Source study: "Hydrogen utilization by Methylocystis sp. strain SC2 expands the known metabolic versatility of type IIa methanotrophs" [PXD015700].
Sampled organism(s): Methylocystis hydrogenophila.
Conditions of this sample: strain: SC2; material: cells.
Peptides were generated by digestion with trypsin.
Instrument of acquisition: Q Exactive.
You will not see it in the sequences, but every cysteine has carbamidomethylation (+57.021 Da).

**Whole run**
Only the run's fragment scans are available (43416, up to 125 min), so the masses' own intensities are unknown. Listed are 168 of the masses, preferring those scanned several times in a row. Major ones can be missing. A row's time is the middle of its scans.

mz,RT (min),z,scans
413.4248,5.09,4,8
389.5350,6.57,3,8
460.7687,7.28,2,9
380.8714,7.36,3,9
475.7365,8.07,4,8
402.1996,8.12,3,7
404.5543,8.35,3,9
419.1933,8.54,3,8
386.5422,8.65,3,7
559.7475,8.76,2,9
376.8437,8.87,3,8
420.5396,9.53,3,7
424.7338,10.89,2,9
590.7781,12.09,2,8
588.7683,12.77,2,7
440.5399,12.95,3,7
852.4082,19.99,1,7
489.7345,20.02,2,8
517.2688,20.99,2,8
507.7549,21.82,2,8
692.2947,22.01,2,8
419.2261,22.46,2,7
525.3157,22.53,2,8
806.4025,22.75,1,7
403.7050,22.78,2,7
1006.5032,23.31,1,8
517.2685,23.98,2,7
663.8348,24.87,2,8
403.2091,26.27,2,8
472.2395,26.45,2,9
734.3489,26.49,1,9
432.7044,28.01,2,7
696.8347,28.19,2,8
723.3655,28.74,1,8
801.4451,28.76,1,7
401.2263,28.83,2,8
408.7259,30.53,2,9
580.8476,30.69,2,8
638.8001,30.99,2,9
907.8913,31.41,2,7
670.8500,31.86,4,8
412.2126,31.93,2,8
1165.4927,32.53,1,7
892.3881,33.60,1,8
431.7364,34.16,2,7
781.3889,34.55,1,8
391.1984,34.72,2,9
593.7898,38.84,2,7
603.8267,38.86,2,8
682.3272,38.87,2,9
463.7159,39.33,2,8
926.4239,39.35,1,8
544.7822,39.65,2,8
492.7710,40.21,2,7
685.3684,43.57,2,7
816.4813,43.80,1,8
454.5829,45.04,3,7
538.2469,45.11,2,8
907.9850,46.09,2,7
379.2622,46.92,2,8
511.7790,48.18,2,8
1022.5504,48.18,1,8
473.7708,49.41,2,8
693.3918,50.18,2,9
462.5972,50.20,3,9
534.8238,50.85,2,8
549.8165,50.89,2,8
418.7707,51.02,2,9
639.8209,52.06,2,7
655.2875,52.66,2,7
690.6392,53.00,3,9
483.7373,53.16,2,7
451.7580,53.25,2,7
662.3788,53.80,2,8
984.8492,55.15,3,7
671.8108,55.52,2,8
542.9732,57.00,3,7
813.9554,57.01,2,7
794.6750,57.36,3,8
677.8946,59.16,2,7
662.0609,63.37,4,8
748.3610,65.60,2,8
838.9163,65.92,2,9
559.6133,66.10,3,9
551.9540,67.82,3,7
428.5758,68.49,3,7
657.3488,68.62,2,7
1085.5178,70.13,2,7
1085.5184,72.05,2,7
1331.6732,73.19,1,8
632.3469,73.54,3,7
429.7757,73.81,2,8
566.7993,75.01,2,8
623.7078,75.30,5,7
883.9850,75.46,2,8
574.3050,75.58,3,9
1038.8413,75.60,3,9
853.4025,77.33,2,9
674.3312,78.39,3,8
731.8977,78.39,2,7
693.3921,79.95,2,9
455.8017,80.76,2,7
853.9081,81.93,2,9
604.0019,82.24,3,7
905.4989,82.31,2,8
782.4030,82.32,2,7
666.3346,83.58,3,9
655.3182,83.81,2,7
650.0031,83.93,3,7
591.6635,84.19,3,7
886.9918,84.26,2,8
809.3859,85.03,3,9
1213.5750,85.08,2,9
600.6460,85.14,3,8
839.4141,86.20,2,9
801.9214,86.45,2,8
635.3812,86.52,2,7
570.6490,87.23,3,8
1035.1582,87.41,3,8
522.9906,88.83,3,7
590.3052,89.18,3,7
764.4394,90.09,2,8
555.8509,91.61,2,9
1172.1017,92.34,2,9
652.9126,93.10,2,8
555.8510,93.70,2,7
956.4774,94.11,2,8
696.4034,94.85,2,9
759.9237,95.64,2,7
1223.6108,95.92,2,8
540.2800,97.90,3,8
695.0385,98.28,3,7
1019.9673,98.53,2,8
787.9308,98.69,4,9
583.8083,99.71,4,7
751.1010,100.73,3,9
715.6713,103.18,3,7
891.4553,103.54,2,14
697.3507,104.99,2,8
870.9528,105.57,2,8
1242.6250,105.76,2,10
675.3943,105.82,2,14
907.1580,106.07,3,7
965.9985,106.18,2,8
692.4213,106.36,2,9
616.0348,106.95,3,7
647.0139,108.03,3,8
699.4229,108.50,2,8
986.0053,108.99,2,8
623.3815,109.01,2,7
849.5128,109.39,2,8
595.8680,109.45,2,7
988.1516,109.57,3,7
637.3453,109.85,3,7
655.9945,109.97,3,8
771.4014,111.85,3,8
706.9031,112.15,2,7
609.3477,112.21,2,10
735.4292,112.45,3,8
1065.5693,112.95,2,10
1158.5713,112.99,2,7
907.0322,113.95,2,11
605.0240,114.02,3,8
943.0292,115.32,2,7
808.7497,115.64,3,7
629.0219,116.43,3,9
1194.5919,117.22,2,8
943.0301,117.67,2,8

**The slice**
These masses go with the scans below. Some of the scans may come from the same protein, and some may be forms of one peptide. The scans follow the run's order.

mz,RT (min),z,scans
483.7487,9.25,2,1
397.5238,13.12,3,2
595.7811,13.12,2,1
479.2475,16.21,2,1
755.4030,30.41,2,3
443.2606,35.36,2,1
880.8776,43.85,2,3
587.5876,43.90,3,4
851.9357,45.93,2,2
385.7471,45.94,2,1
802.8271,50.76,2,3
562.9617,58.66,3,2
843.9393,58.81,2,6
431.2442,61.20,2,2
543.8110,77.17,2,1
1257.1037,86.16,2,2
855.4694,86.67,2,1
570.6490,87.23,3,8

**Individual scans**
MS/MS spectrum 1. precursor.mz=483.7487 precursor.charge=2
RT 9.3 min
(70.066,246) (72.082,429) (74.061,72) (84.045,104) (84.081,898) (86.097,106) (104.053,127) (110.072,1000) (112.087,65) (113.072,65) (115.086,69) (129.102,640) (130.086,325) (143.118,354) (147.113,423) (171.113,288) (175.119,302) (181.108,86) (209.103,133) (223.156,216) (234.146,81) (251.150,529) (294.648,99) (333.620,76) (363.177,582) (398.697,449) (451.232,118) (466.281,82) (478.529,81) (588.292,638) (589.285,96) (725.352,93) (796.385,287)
Assigned peaks: 72.08 imm. V, 84.05 imm. E-18, 110.07 imm. H, 112.09 imm. R-17, 143.12 a2, 171.11 b2, 175.12 y1, 181.11 internal AH-28, 209.10 internal AH, 294.65 y4^2, 363.18 y5^2, 398.70 y6^2, 451.23 y3, 588.29 y4, 725.35 y5, 796.39 y6
Suggested sequence: AVAHHFER [85%]; else something unlisted [15%]

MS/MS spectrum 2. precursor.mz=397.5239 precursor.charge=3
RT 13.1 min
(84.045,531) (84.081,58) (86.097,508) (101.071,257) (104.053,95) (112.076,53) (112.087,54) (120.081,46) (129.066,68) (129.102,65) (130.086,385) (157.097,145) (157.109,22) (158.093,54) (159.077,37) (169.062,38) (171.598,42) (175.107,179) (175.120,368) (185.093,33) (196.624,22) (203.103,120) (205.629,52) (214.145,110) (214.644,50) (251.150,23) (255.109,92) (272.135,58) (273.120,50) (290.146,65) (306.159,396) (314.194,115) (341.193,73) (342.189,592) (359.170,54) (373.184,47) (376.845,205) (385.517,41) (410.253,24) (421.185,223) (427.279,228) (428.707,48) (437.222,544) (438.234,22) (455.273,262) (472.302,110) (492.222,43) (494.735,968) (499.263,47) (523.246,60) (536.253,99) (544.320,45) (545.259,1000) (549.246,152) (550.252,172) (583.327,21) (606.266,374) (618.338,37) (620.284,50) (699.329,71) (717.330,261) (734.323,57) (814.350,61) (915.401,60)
Assigned peaks: 101.07 internal AG-28, 104.05 imm. M, 112.09 imm. R-17, 129.07 internal AG, 157.11 y1-18, 158.09 y1-17, 175.11 a2, 175.12 y1, 185.09 b2-18, 203.10 b2, 272.14 y2-18, 273.12 y2-17, 290.15 y2, 359.17 y7^2, 373.18 internal TDR, 421.19 y3, 428.71 y8-17^2, 437.22 y8^2, 492.22 y4, 494.74 y9^2, 536.25 y10-18^2, 545.26 y10^2, 549.25 y5, 620.28 y6, 717.33 y7
Suggested sequence: TTDRPAGAMDR [99%]
Further peaks fit a co-eluting peptide: RGQIQGQDMR, 3+, precursor 396.87. Ions: 306.16 y2, 342.19 b3, 455.27 b4, 606.27 y5, 734.32 y6

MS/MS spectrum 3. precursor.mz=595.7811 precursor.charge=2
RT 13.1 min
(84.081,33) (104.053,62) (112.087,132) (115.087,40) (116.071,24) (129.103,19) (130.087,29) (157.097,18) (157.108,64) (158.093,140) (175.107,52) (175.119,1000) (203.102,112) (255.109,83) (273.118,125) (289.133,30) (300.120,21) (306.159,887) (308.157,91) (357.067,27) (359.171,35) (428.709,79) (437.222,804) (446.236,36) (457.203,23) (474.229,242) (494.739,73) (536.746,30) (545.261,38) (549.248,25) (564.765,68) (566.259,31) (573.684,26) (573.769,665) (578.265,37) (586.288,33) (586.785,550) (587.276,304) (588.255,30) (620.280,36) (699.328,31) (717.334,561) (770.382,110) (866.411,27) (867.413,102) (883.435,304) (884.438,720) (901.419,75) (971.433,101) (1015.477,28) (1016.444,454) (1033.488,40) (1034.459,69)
Same neutral mass as scan 2, in a different charge state and at about the same time. Recurring here: scan 2's y1, y5, y6, y7, y7^2, y8^2, y9^2 and y10^2.
Assigned peaks: 104.05 imm. M, 112.09 imm. R-17, 157.11 y1-18, 158.09 y1-17, 175.11 a2, 175.12 y1, 203.10 b2, 273.12 y2-17, 300.12 b3-18, 359.17 y7^2, 428.71 y8-17^2, 437.22 y8^2, 446.24 a4, 457.20 b4-17, 474.23 b4, 494.74 y9^2, 536.75 y10-17^2, 545.26 y10^2, 549.25 y5, 586.79 precursor-18^2, 587.28 precursor-17^2, 620.28 y6, 699.33 b7, 717.33 y7, 770.38 b8, 901.42 b9, 971.43 y9-17, 1016.44 b10
Suggested sequence: TTDRPAGAMDR [99%]

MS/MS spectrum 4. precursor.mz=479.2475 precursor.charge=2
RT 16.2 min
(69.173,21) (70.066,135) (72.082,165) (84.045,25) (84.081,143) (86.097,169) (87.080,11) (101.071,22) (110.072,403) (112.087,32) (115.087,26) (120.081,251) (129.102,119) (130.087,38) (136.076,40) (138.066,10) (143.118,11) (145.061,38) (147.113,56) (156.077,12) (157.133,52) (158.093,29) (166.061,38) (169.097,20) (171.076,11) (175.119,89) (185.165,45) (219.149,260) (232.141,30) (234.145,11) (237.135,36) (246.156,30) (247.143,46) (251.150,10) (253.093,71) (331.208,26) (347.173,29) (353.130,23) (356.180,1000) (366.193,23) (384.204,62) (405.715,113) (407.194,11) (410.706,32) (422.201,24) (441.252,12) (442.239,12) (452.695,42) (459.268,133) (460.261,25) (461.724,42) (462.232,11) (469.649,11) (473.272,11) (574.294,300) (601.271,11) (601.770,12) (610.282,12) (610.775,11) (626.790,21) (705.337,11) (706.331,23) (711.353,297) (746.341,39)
Assigned peaks: 72.08 imm. V, 84.05 imm. Q-17, 101.07 imm. Q, 110.07 imm. H, 112.09 imm. R-17, 120.08 imm. F, 158.09 y1-17, 175.12 y1, 219.15 a2, 232.14 y2, 237.14 internal VH, 247.14 b2, 253.09 internal HD, 331.21 y3, 347.17 y6-18^2, 356.18 y6^2, 366.19 b3-18, 384.20 b3, 405.72 y7^2, 442.24 y4-17, 459.27 y4, 574.29 y5, 711.35 y6
Suggested sequence: FVHDQVGR [99%]

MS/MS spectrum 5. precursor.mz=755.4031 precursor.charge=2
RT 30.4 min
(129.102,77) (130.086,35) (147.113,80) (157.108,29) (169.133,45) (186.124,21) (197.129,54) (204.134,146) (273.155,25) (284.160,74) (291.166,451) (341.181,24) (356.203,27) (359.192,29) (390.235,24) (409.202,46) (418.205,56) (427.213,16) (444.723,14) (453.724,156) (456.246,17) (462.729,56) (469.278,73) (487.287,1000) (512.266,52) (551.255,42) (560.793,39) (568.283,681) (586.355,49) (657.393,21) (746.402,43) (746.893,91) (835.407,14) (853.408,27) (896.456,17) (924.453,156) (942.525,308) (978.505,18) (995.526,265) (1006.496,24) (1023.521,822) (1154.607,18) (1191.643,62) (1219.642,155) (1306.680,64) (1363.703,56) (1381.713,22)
Assigned peaks: none made
Suggested sequence: no confident match

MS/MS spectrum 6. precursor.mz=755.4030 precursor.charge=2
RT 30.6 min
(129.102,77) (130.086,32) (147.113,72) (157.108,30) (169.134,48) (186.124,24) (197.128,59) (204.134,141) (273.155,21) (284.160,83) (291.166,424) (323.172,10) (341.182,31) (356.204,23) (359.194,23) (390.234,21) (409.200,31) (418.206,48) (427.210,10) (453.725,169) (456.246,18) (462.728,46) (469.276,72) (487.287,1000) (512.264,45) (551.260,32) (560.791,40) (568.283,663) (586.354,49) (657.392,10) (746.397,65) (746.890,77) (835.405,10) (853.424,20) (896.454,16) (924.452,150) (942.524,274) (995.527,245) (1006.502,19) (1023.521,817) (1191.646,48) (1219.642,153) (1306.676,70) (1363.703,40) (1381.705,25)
Assigned peaks: none made
Suggested sequence: no peptide assigned

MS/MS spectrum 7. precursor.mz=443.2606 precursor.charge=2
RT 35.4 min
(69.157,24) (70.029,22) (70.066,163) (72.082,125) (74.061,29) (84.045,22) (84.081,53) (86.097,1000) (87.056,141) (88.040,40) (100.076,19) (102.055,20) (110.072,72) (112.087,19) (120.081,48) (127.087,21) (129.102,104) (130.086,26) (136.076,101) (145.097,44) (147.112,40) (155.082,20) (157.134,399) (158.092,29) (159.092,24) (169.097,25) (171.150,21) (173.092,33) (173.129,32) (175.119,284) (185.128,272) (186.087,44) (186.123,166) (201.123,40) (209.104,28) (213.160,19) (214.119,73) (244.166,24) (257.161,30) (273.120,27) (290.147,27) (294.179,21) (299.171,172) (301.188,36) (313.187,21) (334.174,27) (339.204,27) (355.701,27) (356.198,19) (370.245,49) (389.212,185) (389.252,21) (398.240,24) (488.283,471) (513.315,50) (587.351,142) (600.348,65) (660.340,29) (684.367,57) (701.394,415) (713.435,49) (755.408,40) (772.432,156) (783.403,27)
Assigned peaks: 72.08 imm. V, 86.10 imm. L/I, 87.06 imm. N, 88.04 imm. D, 112.09 imm. R-17, 157.13 a2, 158.09 y1-17, 175.12 y1, 185.13 b2, 186.09 internal AN, 186.12 internal NV-28, 214.12 internal NV, 273.12 y2-17, 290.15 y2, 294.18 y5^2, 299.17 b3, 313.19 internal NVV, 370.25 a4, 389.21 y3, 398.24 b4, 488.28 y4, 587.35 y5, 684.37 y6-17, 701.39 y6, 755.41 y7-17, 772.43 y7
Suggested sequence: LANVVVDR [99%]

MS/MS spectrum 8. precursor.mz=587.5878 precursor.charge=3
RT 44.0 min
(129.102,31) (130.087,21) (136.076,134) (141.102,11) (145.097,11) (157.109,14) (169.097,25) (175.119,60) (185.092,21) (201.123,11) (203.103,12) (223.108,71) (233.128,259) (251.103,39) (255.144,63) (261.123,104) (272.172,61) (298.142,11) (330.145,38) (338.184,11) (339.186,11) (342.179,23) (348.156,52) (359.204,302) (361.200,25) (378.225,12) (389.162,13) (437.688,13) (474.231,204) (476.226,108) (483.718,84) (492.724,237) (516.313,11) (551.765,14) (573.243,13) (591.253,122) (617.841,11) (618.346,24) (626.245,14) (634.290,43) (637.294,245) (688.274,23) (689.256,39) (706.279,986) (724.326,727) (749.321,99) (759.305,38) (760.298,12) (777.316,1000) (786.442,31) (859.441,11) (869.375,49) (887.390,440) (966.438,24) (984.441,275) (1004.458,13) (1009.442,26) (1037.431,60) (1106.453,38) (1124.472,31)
Assigned peaks: 136.08 imm. Y, 141.10 internal AP-28, 157.11 y1-18, 169.10 internal AP, 175.12 y1, 185.09 internal SP, 223.11 internal YS-28, 233.13 internal PY-28, 251.10 internal YS, 255.14 y2-17, 261.12 internal PY, 272.17 y2, 330.15 internal PYS-18, 342.18 y3-17, 348.16 internal PYS, 359.20 y3, 361.20 b3, 389.16 b7^2, 437.69 b8^2, 474.23 y4, 476.23 b4, 483.72 y8-18^2, 492.72 y8^2, 573.24 b5-18, 591.25 b5, 626.25 internal PYSYD, 637.29 y5, 688.27 b6-18, 689.26 b6-17, 706.28 b6, 724.33 y6, 749.32 a7, 759.31 b7-18, 777.32 b7, 869.38 y7-18, 887.39 y7, 966.44 y8-18, 984.44 y8, 1009.44 a9, 1037.43 b9, 1106.45 b10-18, 1124.47 b10
Suggested sequence: RGFDDDAPYSYDSPR [99%]

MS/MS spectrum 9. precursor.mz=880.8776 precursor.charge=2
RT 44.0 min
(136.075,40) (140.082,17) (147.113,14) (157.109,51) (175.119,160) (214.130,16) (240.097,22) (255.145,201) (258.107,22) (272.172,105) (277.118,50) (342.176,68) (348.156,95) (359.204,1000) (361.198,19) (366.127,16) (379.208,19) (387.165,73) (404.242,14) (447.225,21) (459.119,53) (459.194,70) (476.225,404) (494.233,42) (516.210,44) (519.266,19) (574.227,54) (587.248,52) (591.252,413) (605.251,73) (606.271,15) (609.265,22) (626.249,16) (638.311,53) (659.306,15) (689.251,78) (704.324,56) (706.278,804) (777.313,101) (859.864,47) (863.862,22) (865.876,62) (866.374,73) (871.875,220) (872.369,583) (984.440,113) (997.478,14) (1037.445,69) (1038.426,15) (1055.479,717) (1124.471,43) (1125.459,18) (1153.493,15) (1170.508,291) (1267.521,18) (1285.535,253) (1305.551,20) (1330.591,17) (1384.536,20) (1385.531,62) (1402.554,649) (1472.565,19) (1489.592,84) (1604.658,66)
Same neutral mass as scan 8, at another charge and at about the same time. The peaks in common include that scan's b5, b6, b7, b10, y1, y2, y3 and y8.
Assigned peaks: 136.08 imm. Y, 157.11 y1-18, 175.12 y1, 214.13 b2, 255.15 y2-17, 272.17 y2, 342.18 y3-17, 348.16 internal PYS, 359.20 y3, 361.20 b3, 366.13 internal SYD, 459.19 b4-17, 476.23 b4, 574.23 b5-17, 591.25 b5, 626.25 internal PYSYD, 689.25 b6-17, 706.28 b6, 777.31 b7, 871.88 precursor-18^2, 872.37 precursor-17^2, 984.44 y8, 1055.48 y9, 1124.47 b10, 1170.51 y10, 1267.52 y11-18, 1285.54 y11, 1384.54 b12-18, 1385.53 b12-17, 1402.55 b12, 1472.57 b13-17, 1489.59 b13, 1604.66 y14
Suggested sequence: RGFDDDAPYSYDSPR [99%]

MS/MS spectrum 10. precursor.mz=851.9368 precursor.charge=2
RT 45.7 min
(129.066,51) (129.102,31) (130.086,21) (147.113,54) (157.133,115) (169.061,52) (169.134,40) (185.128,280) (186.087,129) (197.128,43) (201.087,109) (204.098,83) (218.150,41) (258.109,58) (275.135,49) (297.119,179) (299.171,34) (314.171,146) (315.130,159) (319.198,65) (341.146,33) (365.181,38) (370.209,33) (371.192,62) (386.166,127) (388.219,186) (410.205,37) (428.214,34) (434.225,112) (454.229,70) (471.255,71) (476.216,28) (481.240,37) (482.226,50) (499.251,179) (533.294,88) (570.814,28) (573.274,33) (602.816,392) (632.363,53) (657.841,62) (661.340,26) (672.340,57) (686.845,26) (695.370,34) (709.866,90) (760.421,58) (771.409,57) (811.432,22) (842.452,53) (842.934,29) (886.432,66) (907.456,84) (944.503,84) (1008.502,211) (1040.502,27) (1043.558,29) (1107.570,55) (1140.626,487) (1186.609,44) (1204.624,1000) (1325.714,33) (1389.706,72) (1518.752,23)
Assigned peaks: 129.10 y1-18, 130.09 y1-17, 147.11 y1, 157.13 a2, 169.13 internal PV-28, 185.13 b2, 186.09 internal GQ, 197.13 internal PV, 201.09 internal AE, 218.15 y2, 258.11 internal AEG, 297.12 internal EGQ-18, 314.17 b3, 315.13 internal EGQ, 319.20 y3, 371.19 b4, 386.17 internal AEGQ, 434.23 y4, 454.23 y8^2, 471.26 a5, 476.22 internal VTM(+15.99)Q, 481.24 b5-18, 482.23 b5-17, 499.25 b5, 533.29 y5, 570.81 y11-64^2, 573.27 internal PVTM(+15.99)Q, 602.82 y11^2, 632.36 y6, 657.84 y12-18^2, 672.34 internal PVTM(+15.99)QV, 686.85 y13-17^2, 695.37 b7, 760.42 y7, 842.93 precursor-18^2, 907.46 y8, 944.50 y9-64, 1008.50 y9, 1107.57 y10, 1140.63 y11-64, 1186.61 y11-18, 1204.62 y11, 1325.71 y13-64, 1389.71 y13, 1518.75 y14
Suggested sequence: LAEGQPVTM(+15.99)QVVDTAK [99%]

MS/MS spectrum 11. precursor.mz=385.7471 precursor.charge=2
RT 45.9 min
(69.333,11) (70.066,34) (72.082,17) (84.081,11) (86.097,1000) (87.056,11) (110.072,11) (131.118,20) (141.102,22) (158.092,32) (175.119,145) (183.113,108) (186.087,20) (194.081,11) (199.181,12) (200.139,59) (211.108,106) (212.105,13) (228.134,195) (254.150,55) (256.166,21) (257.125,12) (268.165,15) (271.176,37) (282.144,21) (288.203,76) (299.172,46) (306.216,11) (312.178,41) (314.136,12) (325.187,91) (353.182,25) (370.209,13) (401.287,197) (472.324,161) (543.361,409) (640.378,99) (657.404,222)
Assigned peaks: 72.08 imm. V, 86.10 imm. L/I, 158.09 y1-17, 175.12 y1, 200.14 a2, 211.11 b2-17, 228.13 b2, 256.17 internal AAI, 271.18 a3, 282.14 b3-17, 288.20 y2, 299.17 b3, 353.18 b4-17, 370.21 b4, 401.29 y3, 472.32 y4, 543.36 y5
Suggested sequence: QVAAIIR [99%]

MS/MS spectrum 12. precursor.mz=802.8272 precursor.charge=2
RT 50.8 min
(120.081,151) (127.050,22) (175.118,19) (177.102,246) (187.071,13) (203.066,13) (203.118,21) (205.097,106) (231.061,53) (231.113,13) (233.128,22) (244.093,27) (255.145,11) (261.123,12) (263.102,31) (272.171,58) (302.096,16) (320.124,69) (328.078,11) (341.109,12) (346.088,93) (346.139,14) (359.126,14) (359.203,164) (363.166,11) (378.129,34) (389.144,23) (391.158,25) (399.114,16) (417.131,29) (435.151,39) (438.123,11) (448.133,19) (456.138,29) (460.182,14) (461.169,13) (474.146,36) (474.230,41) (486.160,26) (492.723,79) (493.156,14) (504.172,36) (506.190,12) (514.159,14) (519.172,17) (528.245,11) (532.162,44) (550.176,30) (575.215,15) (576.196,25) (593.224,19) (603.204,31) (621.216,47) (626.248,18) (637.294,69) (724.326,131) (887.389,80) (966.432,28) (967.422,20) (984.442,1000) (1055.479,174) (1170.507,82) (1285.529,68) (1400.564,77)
Relative to scan 9, the neutral mass is about 156.10 Da lighter. Shared peaks include that scan's y1, y2, y3, y8, y9, y10 and y11. Moved by the same mass: scan 9's b3 to 205.10 (b2 here), b4 to 320.12 (b3 here), b5 to 435.15 (b4 here), b6 to 550.18 (b5 here), b7 to 621.22 (b6 here).
Assigned peaks: 120.08 imm. F, 175.12 y1, 177.10 a2, 187.07 internal DA, 203.07 internal DS, 205.10 b2, 231.06 internal DD, 233.13 internal PY-28, 255.15 y2-17, 261.12 internal PY, 263.10 internal FD, 272.17 y2, 302.10 internal DDA, 320.12 b3, 346.09 internal DDD, 359.20 y3, 378.13 internal FDD, 435.15 b4, 474.23 y4, 492.72 y8^2, 493.16 internal FDDD, 528.25 y9^2, 532.16 b5-18, 550.18 b5, 593.22 a6, 603.20 b6-18, 621.22 b6, 626.25 internal PYSYD, 637.29 y5, 724.33 y6, 887.39 y7, 966.43 y8-18, 967.42 y8-17, 984.44 y8, 1055.48 y9, 1170.51 y10, 1285.53 y11, 1400.56 y12
Suggested sequence: GFDDDAPYSYDSPR [99%]

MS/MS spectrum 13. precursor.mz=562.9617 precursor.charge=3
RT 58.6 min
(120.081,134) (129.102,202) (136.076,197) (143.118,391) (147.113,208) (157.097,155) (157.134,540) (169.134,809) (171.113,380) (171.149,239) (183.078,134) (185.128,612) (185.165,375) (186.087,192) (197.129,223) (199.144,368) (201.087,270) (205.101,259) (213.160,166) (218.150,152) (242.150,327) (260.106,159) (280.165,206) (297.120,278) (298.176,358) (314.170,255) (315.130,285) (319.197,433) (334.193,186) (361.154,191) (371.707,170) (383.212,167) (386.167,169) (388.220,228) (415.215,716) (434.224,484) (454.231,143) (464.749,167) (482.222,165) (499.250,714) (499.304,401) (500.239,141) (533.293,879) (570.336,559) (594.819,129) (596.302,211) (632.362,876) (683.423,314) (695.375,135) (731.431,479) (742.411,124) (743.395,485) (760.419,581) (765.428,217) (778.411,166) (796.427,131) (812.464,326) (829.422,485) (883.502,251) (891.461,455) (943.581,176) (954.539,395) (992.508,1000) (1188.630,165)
Compared with scan 10, the neutral mass is about 16.00 Da lighter. The peaks in common include that scan's b7, y1, y2, y3, y4, y5, y6 and y7. Shifted by that mass, divided by the ion's charge: that scan's y8 to 891.46, y9 to 992.51, y11 to 1188.63, y11^2 to 594.82.
Assigned peaks: 129.10 y1-18, 147.11 y1, 157.13 a2, 169.13 internal PV-28, 171.15 internal VV-28, 183.08 internal AE-18, 185.13 b2, 186.09 internal GQ, 197.13 internal PV, 199.14 internal VV, 201.09 internal AE, 218.15 y2, 260.11 internal MQ, 280.17 internal PVT-18, 297.12 internal EGQ-18, 298.18 internal PVT, 314.17 b3, 315.13 internal EGQ, 319.20 y3, 361.15 internal TMQ, 371.71 y7-18^2, 386.17 internal AEGQ, 415.22 internal VVDT, 434.22 y4, 482.22 b5-17, 499.25 b5, 533.29 y5, 594.82 y11^2, 596.30 b6, 632.36 y6, 695.38 b7, 742.41 y7-18, 743.40 y7-17, 760.42 y7, 778.41 b8-18, 796.43 b8, 891.46 y8, 992.51 y9, 1188.63 y11
Suggested sequence: LAEGQPVTMQVVDTAK [99%]
Further peaks fit a co-eluting peptide: AVAAELAGPLGR, 2+, precursor 562.82. Ions: 171.11 b2, 242.15 b3, 570.34 y6, 683.42 y7, 812.46 y8, 883.50 y9, 954.54 y10

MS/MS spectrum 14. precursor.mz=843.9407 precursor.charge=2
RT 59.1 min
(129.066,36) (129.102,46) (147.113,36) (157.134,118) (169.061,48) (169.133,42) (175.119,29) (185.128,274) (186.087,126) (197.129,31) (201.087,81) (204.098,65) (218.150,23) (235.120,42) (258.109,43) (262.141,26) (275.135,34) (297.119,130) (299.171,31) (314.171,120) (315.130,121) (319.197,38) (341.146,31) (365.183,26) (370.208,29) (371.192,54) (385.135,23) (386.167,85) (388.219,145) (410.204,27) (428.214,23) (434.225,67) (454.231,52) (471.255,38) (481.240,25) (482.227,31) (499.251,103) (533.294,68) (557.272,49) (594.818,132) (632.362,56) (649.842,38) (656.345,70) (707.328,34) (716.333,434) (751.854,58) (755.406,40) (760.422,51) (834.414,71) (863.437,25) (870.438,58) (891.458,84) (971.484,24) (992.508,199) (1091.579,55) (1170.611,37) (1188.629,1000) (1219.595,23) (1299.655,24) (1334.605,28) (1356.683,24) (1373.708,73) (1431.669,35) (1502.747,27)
Same neutral mass as scan 13, in a different charge state. Recurring here: scan 13's y4, y5, y6, y7, y8, y9, y11 and y11^2.
Assigned peaks: 129.10 y1-18, 147.11 y1, 157.13 a2, 169.13 internal PV-28, 185.13 b2, 186.09 internal GQ, 197.13 internal PV, 201.09 internal AE, 218.15 y2, 258.11 internal AEG, 297.12 internal EGQ-18, 314.17 b3, 315.13 internal EGQ, 319.20 y3, 371.19 b4, 386.17 internal AEGQ, 434.23 y4, 471.26 a5, 481.24 b5-18, 482.23 b5-17, 499.25 b5, 533.29 y5, 557.27 internal PVTMQ, 594.82 y11^2, 632.36 y6, 649.84 y12-18^2, 656.35 internal PVTMQV, 760.42 y7, 891.46 y8, 992.51 y9, 1091.58 y10, 1170.61 y11-18, 1188.63 y11, 1299.66 y12-17, 1356.68 y13-17, 1373.71 y13, 1502.75 y14
Suggested sequence: LAEGQPVTMQVVDTAK [99%]

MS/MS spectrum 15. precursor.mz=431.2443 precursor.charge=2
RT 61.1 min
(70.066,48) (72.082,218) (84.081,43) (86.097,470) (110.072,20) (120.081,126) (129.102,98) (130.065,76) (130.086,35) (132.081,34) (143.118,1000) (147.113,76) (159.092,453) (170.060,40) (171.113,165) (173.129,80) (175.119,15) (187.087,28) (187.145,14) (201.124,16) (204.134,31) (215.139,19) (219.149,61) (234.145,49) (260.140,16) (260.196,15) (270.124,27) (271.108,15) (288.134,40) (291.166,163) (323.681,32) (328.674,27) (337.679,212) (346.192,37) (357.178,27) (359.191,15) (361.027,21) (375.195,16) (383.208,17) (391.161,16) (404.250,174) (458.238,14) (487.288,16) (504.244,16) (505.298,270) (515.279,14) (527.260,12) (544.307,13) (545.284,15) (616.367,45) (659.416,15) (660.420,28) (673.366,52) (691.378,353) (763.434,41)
Assigned peaks: 84.08 imm. K-17, 86.10 imm. L/I, 129.10 y1-18, 130.09 y1-17, 143.12 a2, 147.11 y1, 159.09 imm. W, 171.11 b2, 187.15 internal TL-28, 215.14 internal TL, 234.15 y2, 260.14 internal WT-28, 270.12 internal WT-18, 288.13 internal WT, 291.17 y3, 337.68 y6-17^2, 346.19 y6^2, 359.19 internal TLGS, 404.25 y4, 458.24 b4, 487.29 y5-18, 505.30 y5, 673.37 y6-18, 691.38 y6
Suggested sequence: GLWTLGSK [99%]

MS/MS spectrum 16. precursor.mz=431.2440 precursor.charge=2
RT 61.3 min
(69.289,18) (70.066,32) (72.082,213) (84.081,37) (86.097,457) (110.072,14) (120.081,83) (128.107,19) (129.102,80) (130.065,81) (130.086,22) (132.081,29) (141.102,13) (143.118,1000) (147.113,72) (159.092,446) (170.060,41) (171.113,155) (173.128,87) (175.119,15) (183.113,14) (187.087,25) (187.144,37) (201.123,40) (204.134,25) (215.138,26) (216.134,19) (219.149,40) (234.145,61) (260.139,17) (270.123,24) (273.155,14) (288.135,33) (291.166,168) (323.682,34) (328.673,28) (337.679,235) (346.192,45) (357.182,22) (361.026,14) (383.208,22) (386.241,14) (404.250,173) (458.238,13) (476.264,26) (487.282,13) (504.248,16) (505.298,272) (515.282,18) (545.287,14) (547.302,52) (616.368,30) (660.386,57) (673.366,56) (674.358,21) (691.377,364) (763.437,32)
Same precursor as scan 15 and at about the same time. Shared peaks include scan 15's b4, y1, y2, y3, y4, y5, y6 and y6^2.
Assigned peaks: 84.08 imm. K-17, 86.10 imm. L/I, 129.10 y1-18, 130.09 y1-17, 143.12 a2, 147.11 y1, 159.09 imm. W, 171.11 b2, 187.14 internal TL-28, 215.14 internal TL, 216.13 y2-18, 234.15 y2, 260.14 internal WT-28, 270.12 internal WT-18, 273.16 y3-18, 288.14 internal WT, 291.17 y3, 337.68 y6-17^2, 346.19 y6^2, 386.24 y4-18, 404.25 y4, 458.24 b4, 487.28 y5-18, 505.30 y5, 673.37 y6-18, 691.38 y6
Suggested sequence: GLWTLGSK [99%]

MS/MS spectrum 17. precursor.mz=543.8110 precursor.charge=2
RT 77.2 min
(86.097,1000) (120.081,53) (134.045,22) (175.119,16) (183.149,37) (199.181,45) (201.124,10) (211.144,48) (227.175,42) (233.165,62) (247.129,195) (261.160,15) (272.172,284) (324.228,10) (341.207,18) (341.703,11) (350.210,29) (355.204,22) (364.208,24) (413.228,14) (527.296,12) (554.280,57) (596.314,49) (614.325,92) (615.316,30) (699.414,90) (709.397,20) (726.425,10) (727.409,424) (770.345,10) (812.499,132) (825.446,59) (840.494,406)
Assigned peaks: 86.10 imm. L/I, 134.05 y1, 199.18 internal II-28, 201.12 internal LS, 227.18 internal II, 247.13 y2, 355.20 b7-18^2, 364.21 b7^2, 527.30 b5, 596.31 b6-18, 614.33 b6, 699.41 a7, 709.40 b7-18, 727.41 b7, 812.50 a8, 840.49 b8
Suggested sequence: GREALSIILD [99%]

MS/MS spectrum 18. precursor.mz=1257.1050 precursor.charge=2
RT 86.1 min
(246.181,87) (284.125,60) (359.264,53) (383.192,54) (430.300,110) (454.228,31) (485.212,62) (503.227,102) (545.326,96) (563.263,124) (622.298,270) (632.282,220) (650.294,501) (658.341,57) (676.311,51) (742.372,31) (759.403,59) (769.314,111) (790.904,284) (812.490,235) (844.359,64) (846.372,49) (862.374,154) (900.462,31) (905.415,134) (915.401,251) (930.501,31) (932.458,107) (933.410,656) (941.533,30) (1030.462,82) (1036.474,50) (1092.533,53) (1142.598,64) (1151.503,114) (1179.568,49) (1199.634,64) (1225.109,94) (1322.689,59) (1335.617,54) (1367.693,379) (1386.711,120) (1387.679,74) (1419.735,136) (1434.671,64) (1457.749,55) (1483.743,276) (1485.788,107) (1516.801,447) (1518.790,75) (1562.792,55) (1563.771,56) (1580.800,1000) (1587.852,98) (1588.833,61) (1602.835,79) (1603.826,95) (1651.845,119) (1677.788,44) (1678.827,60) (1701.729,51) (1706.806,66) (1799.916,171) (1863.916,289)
Assigned peaks: 246.18 y2, 359.26 y3, 383.19 internal PAVD, 430.30 y4, 454.23 internal PAVDA, 485.21 b6-18, 503.23 b6, 545.33 y5, 563.26 internal PFGGGF, 622.30 a7, 632.28 b7-18, 650.29 b7, 812.49 y8, 844.36 b9-18, 862.37 b9, 932.46 y18^2, 941.53 y9, 1142.60 y11, 1651.85 y16, 1701.73 b17, 1863.92 y18
Suggested sequence: SPFGGGFPDSPPPMSNEPAVDAIVK [90%]

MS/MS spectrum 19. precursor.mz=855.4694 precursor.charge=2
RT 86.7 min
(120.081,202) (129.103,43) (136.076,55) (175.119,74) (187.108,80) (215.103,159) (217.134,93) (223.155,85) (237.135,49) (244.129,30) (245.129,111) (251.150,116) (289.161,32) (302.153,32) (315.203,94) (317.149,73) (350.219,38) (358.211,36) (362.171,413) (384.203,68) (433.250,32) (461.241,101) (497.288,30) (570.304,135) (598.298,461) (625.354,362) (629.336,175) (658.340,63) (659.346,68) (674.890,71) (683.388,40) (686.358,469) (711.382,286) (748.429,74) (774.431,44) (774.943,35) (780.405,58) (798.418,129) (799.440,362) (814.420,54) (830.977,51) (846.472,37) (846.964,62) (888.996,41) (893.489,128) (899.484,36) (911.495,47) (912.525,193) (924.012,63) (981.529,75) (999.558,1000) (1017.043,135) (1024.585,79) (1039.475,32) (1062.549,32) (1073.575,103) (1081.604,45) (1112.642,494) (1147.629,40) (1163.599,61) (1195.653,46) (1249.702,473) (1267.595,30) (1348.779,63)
Assigned peaks: 120.08 imm. F, 175.12 y1, 187.11 a2, 215.10 b2, 223.16 internal HI-28, 237.14 internal VH, 244.13 internal SGV, 251.15 internal HI, 289.16 y2, 350.22 internal VHI, 362.17 b3, 384.20 internal FVH, 461.24 b4, 497.29 internal FVHI, 570.30 a5, 598.30 b5, 625.35 y12^2, 629.34 y6, 674.89 y13^2, 683.39 a6, 686.36 y7, 711.38 b6, 748.43 y14^2, 780.41 b7-18, 798.42 b7, 799.44 y8, 846.47 precursor-18^2, 846.96 precursor-17^2, 893.49 b8-18, 911.50 b8, 912.53 y9, 999.56 y10, 1024.59 b9, 1081.60 b10, 1112.64 y11, 1249.70 y12, 1348.78 y13
Suggested sequence: DVFVHISILGPSGVNR [99%]

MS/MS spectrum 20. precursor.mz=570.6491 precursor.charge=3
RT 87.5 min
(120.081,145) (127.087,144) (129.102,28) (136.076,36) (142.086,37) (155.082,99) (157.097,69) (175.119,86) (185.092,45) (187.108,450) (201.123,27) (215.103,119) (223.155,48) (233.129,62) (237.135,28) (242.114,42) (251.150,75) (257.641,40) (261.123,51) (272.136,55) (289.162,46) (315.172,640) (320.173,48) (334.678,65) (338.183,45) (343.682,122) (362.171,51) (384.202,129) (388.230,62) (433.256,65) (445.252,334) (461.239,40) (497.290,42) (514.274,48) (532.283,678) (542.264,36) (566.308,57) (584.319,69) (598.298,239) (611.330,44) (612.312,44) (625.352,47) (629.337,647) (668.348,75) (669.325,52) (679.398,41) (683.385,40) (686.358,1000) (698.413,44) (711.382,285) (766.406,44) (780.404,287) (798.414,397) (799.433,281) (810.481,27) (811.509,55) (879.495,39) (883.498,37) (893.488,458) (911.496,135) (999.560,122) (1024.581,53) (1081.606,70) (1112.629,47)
Same neutral mass as scan 19, at another charge. Shared peaks include scan 19's b9, b10, y1, y2, y6, y7, y10 and y12^2.
Assigned peaks: 120.08 imm. F, 127.09 internal GP-28, 129.10 internal GV-28, 155.08 internal GP, 157.10 internal GV, 175.12 y1, 185.09 internal PS, 187.11 a2, 201.12 internal IS, 215.10 b2, 223.16 internal HI-28, 237.14 internal VH, 242.11 internal GPS, 251.15 internal HI, 257.64 y5-18^2, 272.14 y2-17, 289.16 y2, 315.17 y6^2, 320.17 internal HIS-18, 334.68 y7-18^2, 338.18 internal HIS, 343.68 y7^2, 362.17 b3, 384.20 internal FVH, 388.23 y3, 445.25 y4, 461.24 b4, 497.29 internal FVHI, 514.27 y5-18, 532.28 y5, 598.30 b5, 611.33 y6-18, 612.31 y6-17, 625.35 y12^2, 629.34 y6, 668.35 y7-18, 669.33 y7-17, 683.39 a6, 686.36 y7, 711.38 b6, 780.40 b7-18, 798.41 b7, 883.50 a8, 893.49 b8-18, 911.50 b8, 999.56 y10, 1024.58 b9, 1081.61 b10
Suggested sequence: DVFVHISILGPSGVNR [99%]

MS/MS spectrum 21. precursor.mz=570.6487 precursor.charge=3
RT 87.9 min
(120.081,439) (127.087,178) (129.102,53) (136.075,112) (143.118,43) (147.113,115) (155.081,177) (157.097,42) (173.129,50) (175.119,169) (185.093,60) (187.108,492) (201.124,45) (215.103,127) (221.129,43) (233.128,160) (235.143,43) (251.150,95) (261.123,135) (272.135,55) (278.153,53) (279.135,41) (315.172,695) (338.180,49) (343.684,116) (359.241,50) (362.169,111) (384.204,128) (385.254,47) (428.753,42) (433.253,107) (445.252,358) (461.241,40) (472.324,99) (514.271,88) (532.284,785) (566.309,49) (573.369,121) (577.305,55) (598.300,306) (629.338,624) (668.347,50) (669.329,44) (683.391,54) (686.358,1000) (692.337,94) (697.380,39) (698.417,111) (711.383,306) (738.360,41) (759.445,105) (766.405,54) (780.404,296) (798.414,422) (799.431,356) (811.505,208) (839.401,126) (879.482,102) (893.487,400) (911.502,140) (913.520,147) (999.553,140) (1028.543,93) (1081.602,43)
The same neutral mass as scan 19, in a different charge state. Shared peaks include scan 19's b6, b7, b8, b10, y1, y6, y7 and y10.
Assigned peaks: 120.08 imm. F, 127.09 internal GP-28, 129.10 internal GV-28, 155.08 internal GP, 157.10 internal GV, 173.13 internal IS-28, 175.12 y1, 185.09 internal PS, 187.11 a2, 201.12 internal IS, 215.10 b2, 251.15 internal HI, 272.14 y2-17, 315.17 y6^2, 338.18 internal HIS, 343.68 y7^2, 362.17 b3, 384.20 internal FVH, 445.25 y4, 461.24 b4, 514.27 y5-18, 532.28 y5, 598.30 b5, 629.34 y6, 668.35 y7-18, 669.33 y7-17, 683.39 a6, 686.36 y7, 711.38 b6, 780.40 b7-18, 798.41 b7, 893.49 b8-18, 911.50 b8, 999.55 y10, 1081.60 b10
Suggested sequence: DVFVHISILGPSGVNR [99%]

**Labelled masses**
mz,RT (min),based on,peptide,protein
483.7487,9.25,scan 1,AVAHHFER,glgC
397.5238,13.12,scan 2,TTDRPAGAMDR,PRC-barrel domain containing protein (A0ABX6EGI2)
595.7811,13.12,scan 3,TTDRPAGAMDR,PRC-barrel domain containing protein (A0ABX6EGI2)
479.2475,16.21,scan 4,FVHDQVGR,glgC
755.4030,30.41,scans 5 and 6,unknown,-
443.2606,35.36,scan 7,LANVVVDR,a variant or close relative of glgC
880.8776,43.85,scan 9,RGFDDDAPYSYDSPR,Cold shock domain-containing protein (A0A3G8M434)
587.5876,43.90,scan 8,RGFDDDAPYSYDSPR,Cold shock domain-containing protein (A0A3G8M434)
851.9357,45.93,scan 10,LAEGQPVTM(+15.99)QVVDTAK,Cold shock domain-containing protein (A0A3G8M434)
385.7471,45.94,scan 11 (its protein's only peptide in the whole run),QVAAIIR,Lipase (A0A9W6GY20) (rests on one peptide)
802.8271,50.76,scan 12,GFDDDAPYSYDSPR,Cold shock domain-containing protein (A0A3G8M434)
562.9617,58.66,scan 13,LAEGQPVTMQVVDTAK,Cold shock domain-containing protein (A0A3G8M434)
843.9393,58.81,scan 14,LAEGQPVTMQVVDTAK,Cold shock domain-containing protein (A0A3G8M434)
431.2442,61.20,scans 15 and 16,GLWTLGSK,PRC-barrel domain containing protein (A0ABX6EGI2)
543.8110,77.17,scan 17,GREALSIILD,Cold shock domain-containing protein (A0A3G8M434)
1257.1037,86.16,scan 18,SPFGGGFPDSPPPMSNEPAVDAIVK,Cold shock domain-containing protein (A0A3G8M434)
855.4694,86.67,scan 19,DVFVHISILGPSGVNR,Cold shock domain-containing protein (A0A3G8M434)
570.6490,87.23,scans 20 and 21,DVFVHISILGPSGVNR,Cold shock domain-containing protein (A0A3G8M434)

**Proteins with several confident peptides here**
- Scans 1, 4 and 7: 3 peptides of Glucose-1-phosphate adenylyltransferase (glgC, A0ABX6EI26, Methylocystis rosea) or of its close relatives.
- Scans 2, 3, 15 and 16: 2 peptides of PRC-barrel domain containing protein (F7D13_00080, A0ABX6EGI2, Methylocystis rosea). These scans cover residues 27-37 and 155-162 of its 162 residues.
- Scans 8, 9, 10, 12, 13, 14, 17, 18, 19, 20 and 21: 6 peptides of Cold shock domain-containing protein (EHO51_06875, A0A3G8M434, Methylocystis rosea). These scans cover residues 13-27, 34-58 and 180-221 of its 221 residues.